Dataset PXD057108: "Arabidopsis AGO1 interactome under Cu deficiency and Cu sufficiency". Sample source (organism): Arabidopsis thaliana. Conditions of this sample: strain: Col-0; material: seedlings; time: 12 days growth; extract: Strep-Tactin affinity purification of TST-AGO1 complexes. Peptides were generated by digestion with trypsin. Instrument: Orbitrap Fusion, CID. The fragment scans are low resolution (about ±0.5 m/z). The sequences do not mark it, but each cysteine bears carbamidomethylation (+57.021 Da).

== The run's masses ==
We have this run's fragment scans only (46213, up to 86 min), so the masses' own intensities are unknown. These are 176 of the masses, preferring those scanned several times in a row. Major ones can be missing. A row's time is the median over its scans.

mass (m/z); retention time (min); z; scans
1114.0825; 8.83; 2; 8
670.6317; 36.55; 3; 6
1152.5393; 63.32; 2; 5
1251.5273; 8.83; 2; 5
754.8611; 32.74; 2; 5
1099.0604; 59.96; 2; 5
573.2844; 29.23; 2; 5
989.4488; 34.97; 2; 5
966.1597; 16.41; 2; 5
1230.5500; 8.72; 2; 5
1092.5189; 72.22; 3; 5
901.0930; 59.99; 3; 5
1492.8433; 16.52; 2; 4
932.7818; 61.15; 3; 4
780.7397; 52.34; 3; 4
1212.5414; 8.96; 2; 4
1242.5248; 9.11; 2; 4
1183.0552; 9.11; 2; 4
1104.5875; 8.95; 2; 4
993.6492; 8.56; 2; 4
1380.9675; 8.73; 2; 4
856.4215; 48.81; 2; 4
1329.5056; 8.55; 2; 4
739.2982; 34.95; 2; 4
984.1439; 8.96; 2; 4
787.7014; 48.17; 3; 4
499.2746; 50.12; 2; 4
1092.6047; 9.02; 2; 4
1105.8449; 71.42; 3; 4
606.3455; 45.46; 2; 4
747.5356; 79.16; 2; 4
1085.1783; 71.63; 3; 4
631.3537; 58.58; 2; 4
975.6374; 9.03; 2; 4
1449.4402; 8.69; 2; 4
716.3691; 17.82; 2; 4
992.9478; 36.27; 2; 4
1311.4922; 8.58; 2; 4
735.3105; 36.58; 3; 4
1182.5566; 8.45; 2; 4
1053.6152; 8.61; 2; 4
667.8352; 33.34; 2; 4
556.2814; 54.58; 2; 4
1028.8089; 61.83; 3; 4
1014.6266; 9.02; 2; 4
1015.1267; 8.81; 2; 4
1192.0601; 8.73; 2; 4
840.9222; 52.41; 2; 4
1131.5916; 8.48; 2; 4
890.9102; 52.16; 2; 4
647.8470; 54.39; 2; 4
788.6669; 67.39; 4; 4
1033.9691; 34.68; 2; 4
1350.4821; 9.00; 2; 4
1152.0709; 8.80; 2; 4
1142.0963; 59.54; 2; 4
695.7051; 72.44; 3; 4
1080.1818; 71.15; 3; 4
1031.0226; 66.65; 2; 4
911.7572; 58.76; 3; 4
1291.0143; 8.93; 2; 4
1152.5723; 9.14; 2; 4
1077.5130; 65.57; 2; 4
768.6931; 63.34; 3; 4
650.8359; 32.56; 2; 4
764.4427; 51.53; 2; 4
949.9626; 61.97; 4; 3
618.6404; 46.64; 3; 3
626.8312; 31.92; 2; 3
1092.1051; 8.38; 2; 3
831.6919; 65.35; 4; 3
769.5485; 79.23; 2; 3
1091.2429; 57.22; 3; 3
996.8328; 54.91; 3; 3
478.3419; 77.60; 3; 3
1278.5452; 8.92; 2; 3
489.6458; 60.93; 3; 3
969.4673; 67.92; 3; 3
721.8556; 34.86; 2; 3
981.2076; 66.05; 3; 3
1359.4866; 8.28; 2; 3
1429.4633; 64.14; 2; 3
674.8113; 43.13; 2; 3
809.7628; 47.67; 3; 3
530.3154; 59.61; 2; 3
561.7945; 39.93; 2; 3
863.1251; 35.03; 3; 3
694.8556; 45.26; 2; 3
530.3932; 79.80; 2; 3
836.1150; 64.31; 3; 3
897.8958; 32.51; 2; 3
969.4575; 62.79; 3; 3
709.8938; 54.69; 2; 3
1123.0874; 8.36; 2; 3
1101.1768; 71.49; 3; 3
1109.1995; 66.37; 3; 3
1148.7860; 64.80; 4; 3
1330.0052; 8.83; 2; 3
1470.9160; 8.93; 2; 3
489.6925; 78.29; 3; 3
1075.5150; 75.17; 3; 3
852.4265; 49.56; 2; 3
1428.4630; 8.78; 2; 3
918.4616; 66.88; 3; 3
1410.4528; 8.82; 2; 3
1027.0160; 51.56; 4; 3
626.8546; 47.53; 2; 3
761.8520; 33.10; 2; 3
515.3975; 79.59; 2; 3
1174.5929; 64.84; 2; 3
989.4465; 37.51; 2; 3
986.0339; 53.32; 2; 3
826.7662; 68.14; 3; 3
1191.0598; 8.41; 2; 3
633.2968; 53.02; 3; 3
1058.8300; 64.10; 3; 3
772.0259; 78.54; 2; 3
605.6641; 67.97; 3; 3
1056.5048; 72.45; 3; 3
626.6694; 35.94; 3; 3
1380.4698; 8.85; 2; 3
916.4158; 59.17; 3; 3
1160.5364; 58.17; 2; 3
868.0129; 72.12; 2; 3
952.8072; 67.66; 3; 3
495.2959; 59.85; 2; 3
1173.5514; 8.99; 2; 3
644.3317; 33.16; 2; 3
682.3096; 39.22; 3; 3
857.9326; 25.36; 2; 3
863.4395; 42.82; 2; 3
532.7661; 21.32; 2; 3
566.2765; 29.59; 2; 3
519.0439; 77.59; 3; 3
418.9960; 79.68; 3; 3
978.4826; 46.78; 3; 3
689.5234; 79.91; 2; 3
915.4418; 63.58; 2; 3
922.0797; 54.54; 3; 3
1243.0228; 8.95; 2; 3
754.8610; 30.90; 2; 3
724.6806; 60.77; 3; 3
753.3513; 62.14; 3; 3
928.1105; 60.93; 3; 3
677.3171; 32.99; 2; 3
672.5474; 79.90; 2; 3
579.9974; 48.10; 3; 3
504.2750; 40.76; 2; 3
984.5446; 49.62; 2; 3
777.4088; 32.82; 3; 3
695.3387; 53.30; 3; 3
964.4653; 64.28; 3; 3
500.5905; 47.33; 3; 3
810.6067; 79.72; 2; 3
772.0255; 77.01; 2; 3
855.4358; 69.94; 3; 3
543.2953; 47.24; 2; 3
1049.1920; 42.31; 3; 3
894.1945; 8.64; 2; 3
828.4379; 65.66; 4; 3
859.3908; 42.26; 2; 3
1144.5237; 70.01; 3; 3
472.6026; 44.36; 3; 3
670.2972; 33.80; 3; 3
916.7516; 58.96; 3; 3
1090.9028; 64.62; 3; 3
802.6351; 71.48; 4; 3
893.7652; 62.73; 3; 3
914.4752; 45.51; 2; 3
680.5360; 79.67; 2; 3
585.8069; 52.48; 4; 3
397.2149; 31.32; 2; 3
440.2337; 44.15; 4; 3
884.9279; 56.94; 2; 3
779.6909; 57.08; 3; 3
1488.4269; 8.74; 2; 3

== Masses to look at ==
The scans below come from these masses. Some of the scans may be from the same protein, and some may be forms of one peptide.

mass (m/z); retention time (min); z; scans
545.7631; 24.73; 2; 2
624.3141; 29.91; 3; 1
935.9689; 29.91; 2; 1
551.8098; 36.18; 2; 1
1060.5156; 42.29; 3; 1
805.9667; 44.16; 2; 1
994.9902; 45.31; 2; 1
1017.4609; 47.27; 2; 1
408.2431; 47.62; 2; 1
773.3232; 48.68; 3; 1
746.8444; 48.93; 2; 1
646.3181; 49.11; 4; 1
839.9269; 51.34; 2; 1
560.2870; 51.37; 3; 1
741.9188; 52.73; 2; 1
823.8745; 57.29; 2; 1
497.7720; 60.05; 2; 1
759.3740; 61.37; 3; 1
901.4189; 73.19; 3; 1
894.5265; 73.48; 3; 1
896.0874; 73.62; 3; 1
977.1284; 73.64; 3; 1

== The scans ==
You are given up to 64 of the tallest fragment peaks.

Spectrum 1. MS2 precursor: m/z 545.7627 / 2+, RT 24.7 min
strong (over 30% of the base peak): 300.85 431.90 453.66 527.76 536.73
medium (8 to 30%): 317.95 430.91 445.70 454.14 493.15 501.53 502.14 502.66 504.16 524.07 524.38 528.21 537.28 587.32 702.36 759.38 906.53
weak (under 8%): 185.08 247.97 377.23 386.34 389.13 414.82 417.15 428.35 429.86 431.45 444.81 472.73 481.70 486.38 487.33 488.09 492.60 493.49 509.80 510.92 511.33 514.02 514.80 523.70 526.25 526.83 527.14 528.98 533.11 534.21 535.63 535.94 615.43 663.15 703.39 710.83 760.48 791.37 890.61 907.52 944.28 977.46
Match: SPFGDTTHTK
Probability: 99%
From: RRM domain-containing protein (At1g22330, A0A654EC01)
Marked peaks: 587.32 y5; 702.36 y6; 759.38 y7; 906.53 y8; 453.66 y8 2+; 502.14 y9 2+; 185.08 b2; 389.13 b4; 504.16 b5; 536.73 precursor-H2O 2+; 703.39 y6 isotope; 760.48 y7 isotope; 907.52 y8 isotope

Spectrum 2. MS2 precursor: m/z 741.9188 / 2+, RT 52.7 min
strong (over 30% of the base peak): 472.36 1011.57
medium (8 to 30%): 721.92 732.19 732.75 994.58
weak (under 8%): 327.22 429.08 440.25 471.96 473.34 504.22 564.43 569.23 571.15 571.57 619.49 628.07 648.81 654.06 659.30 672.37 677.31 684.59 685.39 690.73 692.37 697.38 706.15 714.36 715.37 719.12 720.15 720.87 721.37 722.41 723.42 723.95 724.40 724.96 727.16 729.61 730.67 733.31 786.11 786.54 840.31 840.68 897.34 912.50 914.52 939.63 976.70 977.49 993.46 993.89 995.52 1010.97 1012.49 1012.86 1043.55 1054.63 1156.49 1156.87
Match: LNVLEQNTVPSLR
Probability: 99%
From: hypothetical protein (AT9943_LOCUS22579, A0A7G2FHF4)
Marked peaks: 472.36 y4; 672.37 y6; 786.54 y7; 914.52 y8; 1043.55 y9; 327.22 b3; 440.25 b4; 697.38 b6; 912.50 b8; 1011.57 b9; 993.46 b9-H2O; 994.58 b9-NH3; 732.75 precursor-H2O 2+; 473.34 y4 isotope; 995.52 b9-NH3 isotope; 1012.49 b9 isotope

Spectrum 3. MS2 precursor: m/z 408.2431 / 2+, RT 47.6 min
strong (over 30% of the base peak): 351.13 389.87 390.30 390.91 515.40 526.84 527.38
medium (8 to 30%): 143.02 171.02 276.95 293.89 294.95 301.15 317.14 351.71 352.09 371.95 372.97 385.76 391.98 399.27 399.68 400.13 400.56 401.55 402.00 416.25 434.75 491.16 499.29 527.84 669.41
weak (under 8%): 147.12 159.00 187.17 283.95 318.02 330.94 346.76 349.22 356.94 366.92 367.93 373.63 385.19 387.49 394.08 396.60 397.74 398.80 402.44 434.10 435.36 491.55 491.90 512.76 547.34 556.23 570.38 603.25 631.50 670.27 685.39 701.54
Match: GGWVVGLK
Probability: 99%
From: Polyglutamine-binding protein 1 (At2g41020, Q67ZZ1)
Marked peaks: 147.12 y1; 317.14 y3; 416.25 y4; 515.40 y5; 701.54 y6; 351.13 y6 2+; 301.15 b3; 499.29 b5; 556.23 b6; 669.41 b7; 670.27 b7 isotope

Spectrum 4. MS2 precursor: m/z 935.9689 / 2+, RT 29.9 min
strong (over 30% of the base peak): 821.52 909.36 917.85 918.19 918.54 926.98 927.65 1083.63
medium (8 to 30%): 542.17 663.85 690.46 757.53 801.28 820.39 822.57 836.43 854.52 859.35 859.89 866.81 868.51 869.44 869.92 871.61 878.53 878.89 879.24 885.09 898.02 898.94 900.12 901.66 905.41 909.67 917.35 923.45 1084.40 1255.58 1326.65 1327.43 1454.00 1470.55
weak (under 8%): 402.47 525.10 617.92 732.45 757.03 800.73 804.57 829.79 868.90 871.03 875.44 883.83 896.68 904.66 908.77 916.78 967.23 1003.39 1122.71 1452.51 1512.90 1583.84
Match: EAGTSVAGDSKHNTDILR
Probability: 99%
From: Polyglutamine-binding protein 1 (At2g41020, Q67ZZ1)
Marked peaks: 868.51 y7; 1083.63 y9; 542.17 y9 2+; 1255.58 y11; 1326.65 y12; 663.85 y12 2+; 1512.90 y14; 757.03 y14 2+; 836.43 y16 2+; 871.61 y17 2+; 875.44 b10; 1003.39 b11; 1470.55 b15; 1583.84 b16; 1122.71 b12-H2O; 1452.51 b15-H2O; 926.98 precursor-H2O 2+

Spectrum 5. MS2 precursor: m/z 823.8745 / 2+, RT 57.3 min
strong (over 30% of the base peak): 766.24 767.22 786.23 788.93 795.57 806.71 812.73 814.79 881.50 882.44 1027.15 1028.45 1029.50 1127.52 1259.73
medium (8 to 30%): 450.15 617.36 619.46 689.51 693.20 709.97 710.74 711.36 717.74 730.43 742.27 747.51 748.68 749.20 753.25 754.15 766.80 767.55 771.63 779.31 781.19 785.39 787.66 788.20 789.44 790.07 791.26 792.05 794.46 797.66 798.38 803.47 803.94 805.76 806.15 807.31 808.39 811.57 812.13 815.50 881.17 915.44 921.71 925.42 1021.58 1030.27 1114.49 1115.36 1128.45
Match: GMSIMVFSTDESTNK
Probability: 90%
From: Alanine--tRNA ligase (ALATS, P36428)
Marked peaks: 693.20 y6; 794.46 y7; 881.50 y8; 1028.45 y9; 1127.52 y10; 795.57 y14 2+; 619.46 b6; 766.24 b7; 814.79 precursor-H2O 2+; 1029.50 y9 isotope; 1128.45 y10 isotope

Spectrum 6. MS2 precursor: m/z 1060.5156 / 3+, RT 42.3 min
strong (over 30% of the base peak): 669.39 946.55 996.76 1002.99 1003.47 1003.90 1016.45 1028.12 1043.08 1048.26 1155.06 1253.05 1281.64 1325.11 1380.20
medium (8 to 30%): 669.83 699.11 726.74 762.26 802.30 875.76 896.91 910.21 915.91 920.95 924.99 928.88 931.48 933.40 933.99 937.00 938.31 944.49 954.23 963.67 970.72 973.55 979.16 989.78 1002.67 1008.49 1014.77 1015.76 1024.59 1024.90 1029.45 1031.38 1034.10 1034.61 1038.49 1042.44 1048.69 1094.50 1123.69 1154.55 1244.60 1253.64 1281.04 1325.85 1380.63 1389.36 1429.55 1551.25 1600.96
Match: ATTEQSGPVGGDN[Deamidated]VDSNVLPYCSINKAEKK
Probability: 55%
Alternatives: ATTEQSGPVGGDNVDSN[Deamidated]VLPYCSINKAEKK (10%); ATTEQSGPVGGDNVDSNVLPYCSIN[Deamidated]KAEKK (10%); anything else (25%)
Positional isomers that this scan does not fully resolve.
From: PGR5-like protein 1A, chloroplastic (PGRL1A, Q8H112), if the peptide is right
Marked peaks (best match): 669.39 y11 2+; 933.40 y16 2+; 1155.06 y21 2+; 1253.05 y23 2+; 1281.64 y24 2+; 1325.11 y25 2+; 1389.36 y26 2+; 1003.47 y28 3+; 1429.55 b15; 970.72 b20 2+; 1043.08 b21-H2O 2+

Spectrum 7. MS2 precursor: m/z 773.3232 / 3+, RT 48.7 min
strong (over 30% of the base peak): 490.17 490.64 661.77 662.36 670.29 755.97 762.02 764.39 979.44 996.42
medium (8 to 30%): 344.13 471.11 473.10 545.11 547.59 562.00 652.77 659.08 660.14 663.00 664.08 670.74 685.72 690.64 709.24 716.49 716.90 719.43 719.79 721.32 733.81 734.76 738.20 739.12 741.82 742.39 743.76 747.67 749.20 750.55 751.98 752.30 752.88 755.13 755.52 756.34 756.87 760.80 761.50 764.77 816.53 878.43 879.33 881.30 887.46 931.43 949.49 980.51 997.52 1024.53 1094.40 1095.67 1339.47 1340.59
Match: AHAEDDELDPMDPSSYSDAPR
Probability: 90%
From: Polyglutamine-binding protein 1 (At2g41020, Q67ZZ1)
Marked peaks: 545.11 y5; 979.44 y9; 490.64 y9 2+; 1094.40 y10; 661.77 y12 2+; 719.79 y13 2+; 881.30 b8; 996.42 b9; 1339.47 b12; 670.29 b12 2+; 762.02 b14 2+; 887.46 b16 2+; 878.43 b16-H2O 2+; 547.59 b10 2+ or y10 2+; 980.51 y9 isotope; 997.52 b9 isotope

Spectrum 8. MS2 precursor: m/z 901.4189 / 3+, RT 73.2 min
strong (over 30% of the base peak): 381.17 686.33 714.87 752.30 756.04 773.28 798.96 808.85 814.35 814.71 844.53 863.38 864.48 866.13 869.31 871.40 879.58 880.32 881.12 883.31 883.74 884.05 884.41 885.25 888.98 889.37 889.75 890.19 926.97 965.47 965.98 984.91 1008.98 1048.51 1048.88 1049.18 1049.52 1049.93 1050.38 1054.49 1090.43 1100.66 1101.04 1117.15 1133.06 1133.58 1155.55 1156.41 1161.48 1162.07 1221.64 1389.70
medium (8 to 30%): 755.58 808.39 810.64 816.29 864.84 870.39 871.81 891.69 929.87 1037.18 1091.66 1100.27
Match: GGLASGQGTDASQVQAALDMASSFASM[Oxidation]K
Probability: 60%
Alternatives: anything else (40%)
From: Alanine--tRNA ligase (ALATS, P36428), if the peptide is right
Marked peaks: 381.17 y3; 686.33 y6; 773.28 y7; 1090.43 y10; 714.87 b16 2+; 864.84 b19 2+; 965.47 b21 2+; 1008.98 b22 2+; 1161.48 b25 2+; 816.29 a10; 844.53 y8 or b10; 929.87 y18 2+ or b20 2+

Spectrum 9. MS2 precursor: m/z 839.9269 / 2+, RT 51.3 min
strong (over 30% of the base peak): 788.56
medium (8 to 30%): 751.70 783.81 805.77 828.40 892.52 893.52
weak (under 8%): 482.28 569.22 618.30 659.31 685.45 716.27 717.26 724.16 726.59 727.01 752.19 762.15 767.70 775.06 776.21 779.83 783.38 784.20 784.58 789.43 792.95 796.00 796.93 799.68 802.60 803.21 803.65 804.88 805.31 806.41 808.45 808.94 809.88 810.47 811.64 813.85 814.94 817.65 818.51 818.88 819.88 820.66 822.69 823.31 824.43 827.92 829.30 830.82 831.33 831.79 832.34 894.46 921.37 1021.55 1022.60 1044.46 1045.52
Match: FTDSALASAVFSPTHK
Probability: 80%
Alternatives: anything else (20%)
From: Zinc finger CCCH domain-containing protein 30 (At2g41900, P93755), if the peptide is right
Marked peaks: 482.28 y4; 569.22 y5; 716.27 y6; 1044.46 y10

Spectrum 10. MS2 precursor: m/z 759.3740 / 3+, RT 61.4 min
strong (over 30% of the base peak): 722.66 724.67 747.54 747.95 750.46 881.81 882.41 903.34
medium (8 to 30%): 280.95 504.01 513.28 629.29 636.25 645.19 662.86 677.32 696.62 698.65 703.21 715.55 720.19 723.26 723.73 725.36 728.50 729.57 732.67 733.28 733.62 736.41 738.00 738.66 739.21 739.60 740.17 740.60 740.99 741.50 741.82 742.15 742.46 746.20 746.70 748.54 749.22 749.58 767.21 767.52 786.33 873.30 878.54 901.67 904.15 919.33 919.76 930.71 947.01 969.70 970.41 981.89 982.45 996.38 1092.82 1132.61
Match: no peptide assigned

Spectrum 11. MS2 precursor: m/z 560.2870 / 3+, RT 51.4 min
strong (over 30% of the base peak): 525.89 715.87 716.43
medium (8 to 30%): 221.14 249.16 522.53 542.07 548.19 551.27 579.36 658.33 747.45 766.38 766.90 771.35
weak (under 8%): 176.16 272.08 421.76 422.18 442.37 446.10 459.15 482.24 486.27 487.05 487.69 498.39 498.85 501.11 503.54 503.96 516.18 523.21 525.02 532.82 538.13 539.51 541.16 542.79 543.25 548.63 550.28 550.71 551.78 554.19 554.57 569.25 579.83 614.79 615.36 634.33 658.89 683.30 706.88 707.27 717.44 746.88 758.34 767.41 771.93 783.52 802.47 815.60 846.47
Match: FTDSALASAVFSPTHK
Probability: 99%
From: Zinc finger CCCH domain-containing protein 30 (At2g41900, P93755)
Marked peaks: 569.25 y5; 716.43 y6; 815.60 y7; 579.36 y11 2+; 658.33 y13 2+; 715.87 y14 2+; 766.38 y15 2+; 249.16 b2; 551.27 y5-H2O; 221.14 a2; 522.53 y10 2+ or b5; 717.44 y6 isotope

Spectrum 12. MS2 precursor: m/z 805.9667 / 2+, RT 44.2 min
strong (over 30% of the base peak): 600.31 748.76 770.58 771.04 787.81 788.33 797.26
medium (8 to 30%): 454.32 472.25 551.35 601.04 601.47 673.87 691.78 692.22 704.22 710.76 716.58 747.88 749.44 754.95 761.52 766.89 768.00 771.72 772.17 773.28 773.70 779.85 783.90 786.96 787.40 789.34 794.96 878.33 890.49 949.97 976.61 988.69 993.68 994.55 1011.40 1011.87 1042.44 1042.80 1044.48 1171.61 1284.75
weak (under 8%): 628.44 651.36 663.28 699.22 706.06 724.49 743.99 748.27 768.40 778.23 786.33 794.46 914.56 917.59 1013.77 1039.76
Relative to scan 2, the neutral mass is about 128.10 Da heavier. The peaks in common include that scan's b9. Moved by the same mass: scan 2's y4 to 600.31 (y5 here), y7 to 914.56 (y8 here), y8 to 1042.80 (y9 here), y9 to 1171.61 (y10 here).
Match: LNVLEQNTVPSLRK
Probability: 99%
From: hypothetical protein (AT9943_LOCUS22579, A0A7G2FHF4)
Marked peaks: 600.31 y5; 699.22 y6; 914.56 y8; 1042.80 y9; 1171.61 y10; 1284.75 y11; 749.44 y13 2+; 1011.40 b9; 551.35 b5-H2O; 794.46 b7-NH3; 993.68 b9-H2O; 994.55 b9-NH3; 797.26 precursor-H2O 2+

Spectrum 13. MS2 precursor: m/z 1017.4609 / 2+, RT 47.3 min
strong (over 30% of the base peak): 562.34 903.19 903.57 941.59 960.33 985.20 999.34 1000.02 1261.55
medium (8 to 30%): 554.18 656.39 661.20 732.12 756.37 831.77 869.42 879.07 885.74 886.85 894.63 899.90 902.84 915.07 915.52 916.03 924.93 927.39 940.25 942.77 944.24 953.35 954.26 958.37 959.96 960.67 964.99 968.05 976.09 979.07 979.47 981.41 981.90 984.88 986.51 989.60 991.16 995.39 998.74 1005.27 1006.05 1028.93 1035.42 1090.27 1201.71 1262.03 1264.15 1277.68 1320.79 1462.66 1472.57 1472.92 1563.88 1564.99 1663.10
Match: DGAGAVTSNPEDTSAVSWNR
Probability: 90%
From: Polyglutamine-binding protein 1 (At2g41020, Q67ZZ1)
Marked peaks: 562.34 y4; 661.20 y5; 1035.42 y9; 1261.55 y11; 1462.66 y13; 1563.88 y14; 960.33 y19 2+; 999.34 b11; 1472.57 b16; 554.18 b7-H2O; 756.37 b9-NH3; 981.41 b11-H2O; 732.12 y13 2+ or y6; 1564.99 y14 isotope

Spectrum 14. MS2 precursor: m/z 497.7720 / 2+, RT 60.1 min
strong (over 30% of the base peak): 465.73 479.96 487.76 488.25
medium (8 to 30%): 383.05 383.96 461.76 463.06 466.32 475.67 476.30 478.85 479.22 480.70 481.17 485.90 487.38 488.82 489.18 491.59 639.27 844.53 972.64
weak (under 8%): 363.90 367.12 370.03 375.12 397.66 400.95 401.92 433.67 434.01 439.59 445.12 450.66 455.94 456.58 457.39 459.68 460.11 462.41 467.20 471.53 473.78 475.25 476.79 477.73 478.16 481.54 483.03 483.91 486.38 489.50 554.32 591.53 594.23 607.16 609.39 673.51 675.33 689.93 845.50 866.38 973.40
Match: unassigned

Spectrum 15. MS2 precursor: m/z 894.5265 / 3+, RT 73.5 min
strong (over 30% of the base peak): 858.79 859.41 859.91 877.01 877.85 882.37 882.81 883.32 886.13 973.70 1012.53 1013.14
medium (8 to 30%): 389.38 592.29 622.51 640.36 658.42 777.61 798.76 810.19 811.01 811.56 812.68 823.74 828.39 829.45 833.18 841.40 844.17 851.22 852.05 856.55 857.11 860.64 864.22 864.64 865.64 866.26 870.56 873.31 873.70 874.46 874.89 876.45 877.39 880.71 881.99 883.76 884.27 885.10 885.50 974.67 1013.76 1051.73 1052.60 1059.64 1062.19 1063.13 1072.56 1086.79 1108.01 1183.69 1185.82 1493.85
Match: STVTVAVPSATNIVASPLPVPPLVVPR
Probability: 90%
From: Hydroxyproline-rich glycoprotein family protein (At3g26910, Q9LW19)
Marked peaks: 973.70 y9; 1086.79 y10; 1183.69 y11; 1012.53 y20 2+; 1062.19 y21 2+; 389.38 b4; 658.42 b7; 798.76 b17 2+; 858.79 y8-H2O; 777.61 y7 or y15 2+; 885.50 y17 2+ or a10; 974.67 y9 isotope

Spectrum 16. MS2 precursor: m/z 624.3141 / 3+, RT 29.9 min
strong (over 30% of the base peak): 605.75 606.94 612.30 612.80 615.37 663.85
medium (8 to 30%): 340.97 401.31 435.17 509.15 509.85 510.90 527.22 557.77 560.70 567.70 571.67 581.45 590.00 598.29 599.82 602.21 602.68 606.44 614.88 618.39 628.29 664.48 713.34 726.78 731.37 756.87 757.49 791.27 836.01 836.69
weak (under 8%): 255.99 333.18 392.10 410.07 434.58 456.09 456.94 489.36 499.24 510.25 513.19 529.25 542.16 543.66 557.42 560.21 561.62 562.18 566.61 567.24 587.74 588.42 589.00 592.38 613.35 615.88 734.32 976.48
Same neutral mass as scan 4, at another charge and at about the same time. Recurring here: scan 4's y12 2+, y14 2+ and y16 2+.
Match: EAGTSVAGDSKHNTDILR
Probability: 99%
From: Polyglutamine-binding protein 1 (At2g41020, Q67ZZ1)
Marked peaks: 401.31 y3; 731.37 y6; 599.82 y10 2+; 663.85 y12 2+; 756.87 y14 2+; 836.01 y16 2+; 557.77 y16 3+; 581.45 y17 3+; 527.22 b6-H2O; 598.29 b7-H2O; 726.78 b15-H2O 2+; 628.29 y11 2+ or b13 2+; 713.34 y13 2+ or y6-H2O; 618.39 precursor-H2O 3+

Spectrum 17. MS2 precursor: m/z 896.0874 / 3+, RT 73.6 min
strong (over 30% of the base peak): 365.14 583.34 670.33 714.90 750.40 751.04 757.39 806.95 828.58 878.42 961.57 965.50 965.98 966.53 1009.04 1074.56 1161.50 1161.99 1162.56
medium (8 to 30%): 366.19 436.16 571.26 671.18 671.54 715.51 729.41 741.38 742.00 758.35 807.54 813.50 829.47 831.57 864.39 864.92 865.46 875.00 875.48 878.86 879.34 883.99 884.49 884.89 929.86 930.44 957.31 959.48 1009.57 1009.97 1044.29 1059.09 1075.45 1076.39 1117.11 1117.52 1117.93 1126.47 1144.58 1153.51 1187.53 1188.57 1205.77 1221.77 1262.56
Match: GGLASGQGTDASQVQAALDMASSFASMK
Probability: 90%
From: Alanine--tRNA ligase (ALATS, P36428)
Marked peaks: 365.14 y3; 436.16 y4; 583.34 y5; 670.33 y6; 757.39 y7; 828.58 y8; 959.48 y9; 1074.56 y10; 1187.53 y11; 571.26 b7; 714.90 b16 2+; 750.40 b17 2+; 806.95 b18 2+; 864.39 b19 2+; 965.50 b21 2+; 1009.04 b22 2+; 1161.99 b25 2+; 741.38 b17-H2O 2+; 1117.11 b24-H2O 2+; 729.41 b9 or y14 2+; 366.19 y3 isotope; 671.18 y6 isotope; 758.35 y7 isotope; 829.47 y8 isotope; 1075.45 y10 isotope; 1188.57 y11 isotope

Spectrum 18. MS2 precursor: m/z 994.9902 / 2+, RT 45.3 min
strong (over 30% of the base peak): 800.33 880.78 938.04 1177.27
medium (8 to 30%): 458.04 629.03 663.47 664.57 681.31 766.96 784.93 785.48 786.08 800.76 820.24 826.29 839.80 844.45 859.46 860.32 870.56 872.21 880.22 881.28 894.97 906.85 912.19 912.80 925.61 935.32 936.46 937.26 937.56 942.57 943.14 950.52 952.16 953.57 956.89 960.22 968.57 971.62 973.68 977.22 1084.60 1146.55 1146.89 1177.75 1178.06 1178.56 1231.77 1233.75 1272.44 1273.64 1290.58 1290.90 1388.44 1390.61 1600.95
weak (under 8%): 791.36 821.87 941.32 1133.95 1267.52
Match: TNSSPIVGSPVNNNTWSSK
Probability: 90%
From: Zinc finger CCCH domain-containing protein 30 (At2g41900, P93755)
Marked peaks: 950.52 y8; 1146.55 y10; 1233.75 y11; 1290.58 y12; 800.33 y15 2+; 1267.52 b13; 1273.64 y12-NH3; 791.36 y15-H2O 2+; 681.31 b7-H2O

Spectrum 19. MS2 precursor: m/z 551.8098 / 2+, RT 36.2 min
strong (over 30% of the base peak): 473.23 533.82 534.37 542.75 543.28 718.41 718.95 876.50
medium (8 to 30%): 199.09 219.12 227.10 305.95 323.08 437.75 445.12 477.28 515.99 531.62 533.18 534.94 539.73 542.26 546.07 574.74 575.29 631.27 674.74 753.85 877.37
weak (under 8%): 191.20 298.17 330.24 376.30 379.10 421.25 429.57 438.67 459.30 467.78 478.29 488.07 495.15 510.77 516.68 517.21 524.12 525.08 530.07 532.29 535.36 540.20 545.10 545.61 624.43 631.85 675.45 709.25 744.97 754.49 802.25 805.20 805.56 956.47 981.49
Match: LLASSDLQGAK
Probability: 99%
From: At5g64360 (EIP9, Q9FMF3)
Marked peaks: 631.27 y6; 718.41 y7; 805.56 y8; 876.50 y9; 227.10 b2; 298.17 b3; 956.47 b10; 199.09 a2; 542.75 precursor-H2O 2+; 877.37 y9 isotope

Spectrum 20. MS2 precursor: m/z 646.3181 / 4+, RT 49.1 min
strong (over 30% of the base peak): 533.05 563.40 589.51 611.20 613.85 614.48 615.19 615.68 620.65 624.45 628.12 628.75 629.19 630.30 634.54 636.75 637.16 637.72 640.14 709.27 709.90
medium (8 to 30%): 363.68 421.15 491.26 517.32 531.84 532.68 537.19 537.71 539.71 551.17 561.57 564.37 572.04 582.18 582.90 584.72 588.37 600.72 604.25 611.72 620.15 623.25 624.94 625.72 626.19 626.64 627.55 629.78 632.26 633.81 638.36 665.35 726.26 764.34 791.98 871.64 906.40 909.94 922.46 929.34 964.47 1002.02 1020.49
Match: no confident match

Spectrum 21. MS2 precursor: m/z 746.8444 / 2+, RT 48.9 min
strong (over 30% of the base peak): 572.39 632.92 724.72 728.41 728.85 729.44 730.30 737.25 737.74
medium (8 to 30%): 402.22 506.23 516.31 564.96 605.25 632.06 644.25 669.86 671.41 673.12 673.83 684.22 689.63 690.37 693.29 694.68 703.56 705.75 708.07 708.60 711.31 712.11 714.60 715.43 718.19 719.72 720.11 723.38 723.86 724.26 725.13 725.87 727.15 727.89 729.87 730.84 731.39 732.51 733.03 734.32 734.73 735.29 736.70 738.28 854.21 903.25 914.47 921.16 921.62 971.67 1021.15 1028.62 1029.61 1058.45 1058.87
Match: CSGCGGWGVGLVQR
Probability: 99%
From: Polyglutamine-binding protein 1 (At2g41020, Q67ZZ1)
Marked peaks: 402.22 y3; 572.39 y5; 671.41 y6; 728.41 y7; 914.47 y8; 971.67 y9; 1028.62 y10; 737.74 precursor-H2O 2+

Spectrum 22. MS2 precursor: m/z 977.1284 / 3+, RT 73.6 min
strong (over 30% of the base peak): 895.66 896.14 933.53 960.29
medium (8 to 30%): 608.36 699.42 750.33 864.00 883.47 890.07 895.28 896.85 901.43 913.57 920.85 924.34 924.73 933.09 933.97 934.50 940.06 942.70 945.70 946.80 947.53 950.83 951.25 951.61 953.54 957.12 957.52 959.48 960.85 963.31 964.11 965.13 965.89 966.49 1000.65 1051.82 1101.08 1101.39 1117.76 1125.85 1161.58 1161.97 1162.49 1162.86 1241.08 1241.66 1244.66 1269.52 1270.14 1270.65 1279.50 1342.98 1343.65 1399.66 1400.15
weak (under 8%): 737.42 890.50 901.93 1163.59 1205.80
Match: GGLASGQGTDASQVQAALDMASSFASM[Oxidation]KLN
Probability: 45%
Alternatives: anything else (55%)
From: Alanine--tRNA ligase (ALATS, P36428), if the peptide is right
Marked peaks: 608.36 y5; 913.57 y8; 1101.39 y21 2+; 750.33 b17 2+; 1161.58 b25 2+

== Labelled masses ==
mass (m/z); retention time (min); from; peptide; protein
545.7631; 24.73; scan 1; SPFGDTTHTK; RRM domain-containing protein (A0A654EC01)
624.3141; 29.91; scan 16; EAGTSVAGDSKHNTDILR; Polyglutamine-binding protein 1 (Q67ZZ1)
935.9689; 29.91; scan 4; EAGTSVAGDSKHNTDILR; Polyglutamine-binding protein 1 (Q67ZZ1)
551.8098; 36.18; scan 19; LLASSDLQGAK; EIP9
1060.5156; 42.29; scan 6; ATTEQSGPVGGDN[Deamidated]VDSNVLPYCSINKAEKK (uncertain); PGRL1A, if the peptide is right
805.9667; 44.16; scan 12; LNVLEQNTVPSLRK; hypothetical protein (A0A7G2FHF4)
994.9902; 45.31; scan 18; TNSSPIVGSPVNNNTWSSK; At2g41900
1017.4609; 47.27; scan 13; DGAGAVTSNPEDTSAVSWNR; Polyglutamine-binding protein 1 (Q67ZZ1)
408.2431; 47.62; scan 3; GGWVVGLK; Polyglutamine-binding protein 1 (Q67ZZ1)
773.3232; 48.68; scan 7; AHAEDDELDPMDPSSYSDAPR; Polyglutamine-binding protein 1 (Q67ZZ1)
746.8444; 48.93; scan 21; CSGCGGWGVGLVQR; Polyglutamine-binding protein 1 (Q67ZZ1)
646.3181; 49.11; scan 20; no label; -
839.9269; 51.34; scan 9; FTDSALASAVFSPTHK (uncertain); At2g41900, if the peptide is right
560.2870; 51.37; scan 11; FTDSALASAVFSPTHK; At2g41900
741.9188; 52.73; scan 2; LNVLEQNTVPSLR; hypothetical protein (A0A7G2FHF4)
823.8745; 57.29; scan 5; GMSIMVFSTDESTNK; ALATS
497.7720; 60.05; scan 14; no label; -
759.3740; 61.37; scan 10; no label; -
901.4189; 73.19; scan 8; GGLASGQGTDASQVQAALDMASSFASM[Oxidation]K (uncertain); ALATS, if the peptide is right
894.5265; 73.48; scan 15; STVTVAVPSATNIVASPLPVPPLVVPR; Hydroxyproline-rich glycoprotein family protein (Q9LW19)
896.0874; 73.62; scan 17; GGLASGQGTDASQVQAALDMASSFASMK; ALATS
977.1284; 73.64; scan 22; GGLASGQGTDASQVQAALDMASSFASM[Oxidation]KLN (only a guess); ALATS, if the peptide is right

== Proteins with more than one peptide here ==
- Scans 2 and 12: 2 peptides of hypothetical protein (AT9943_LOCUS22579, A0A7G2FHF4). These scans cover residues 102-115 of its 1003 residues.
- Scans 3, 4, 7, 13, 16 and 21: 5 peptides of Polyglutamine-binding protein 1 (At2g41020, Q67ZZ1). These scans cover residues 57-74, 162-181, 303-316 and 372-400 of its 463 residues.
- Scans 5 and 17: 2 peptides of Alanine--tRNA ligase (ALATS, P36428). These scans cover residues 921-935 and 974-1001 of its 1003 residues. Scans 8 and 22 may belong here too.
- Scans 11 and 18: 2 peptides of Zinc finger CCCH domain-containing protein 30 (At2g41900, P93755). These scans cover residues 499-514 and 605-623 of its 716 residues. Scan 9 may belong here too.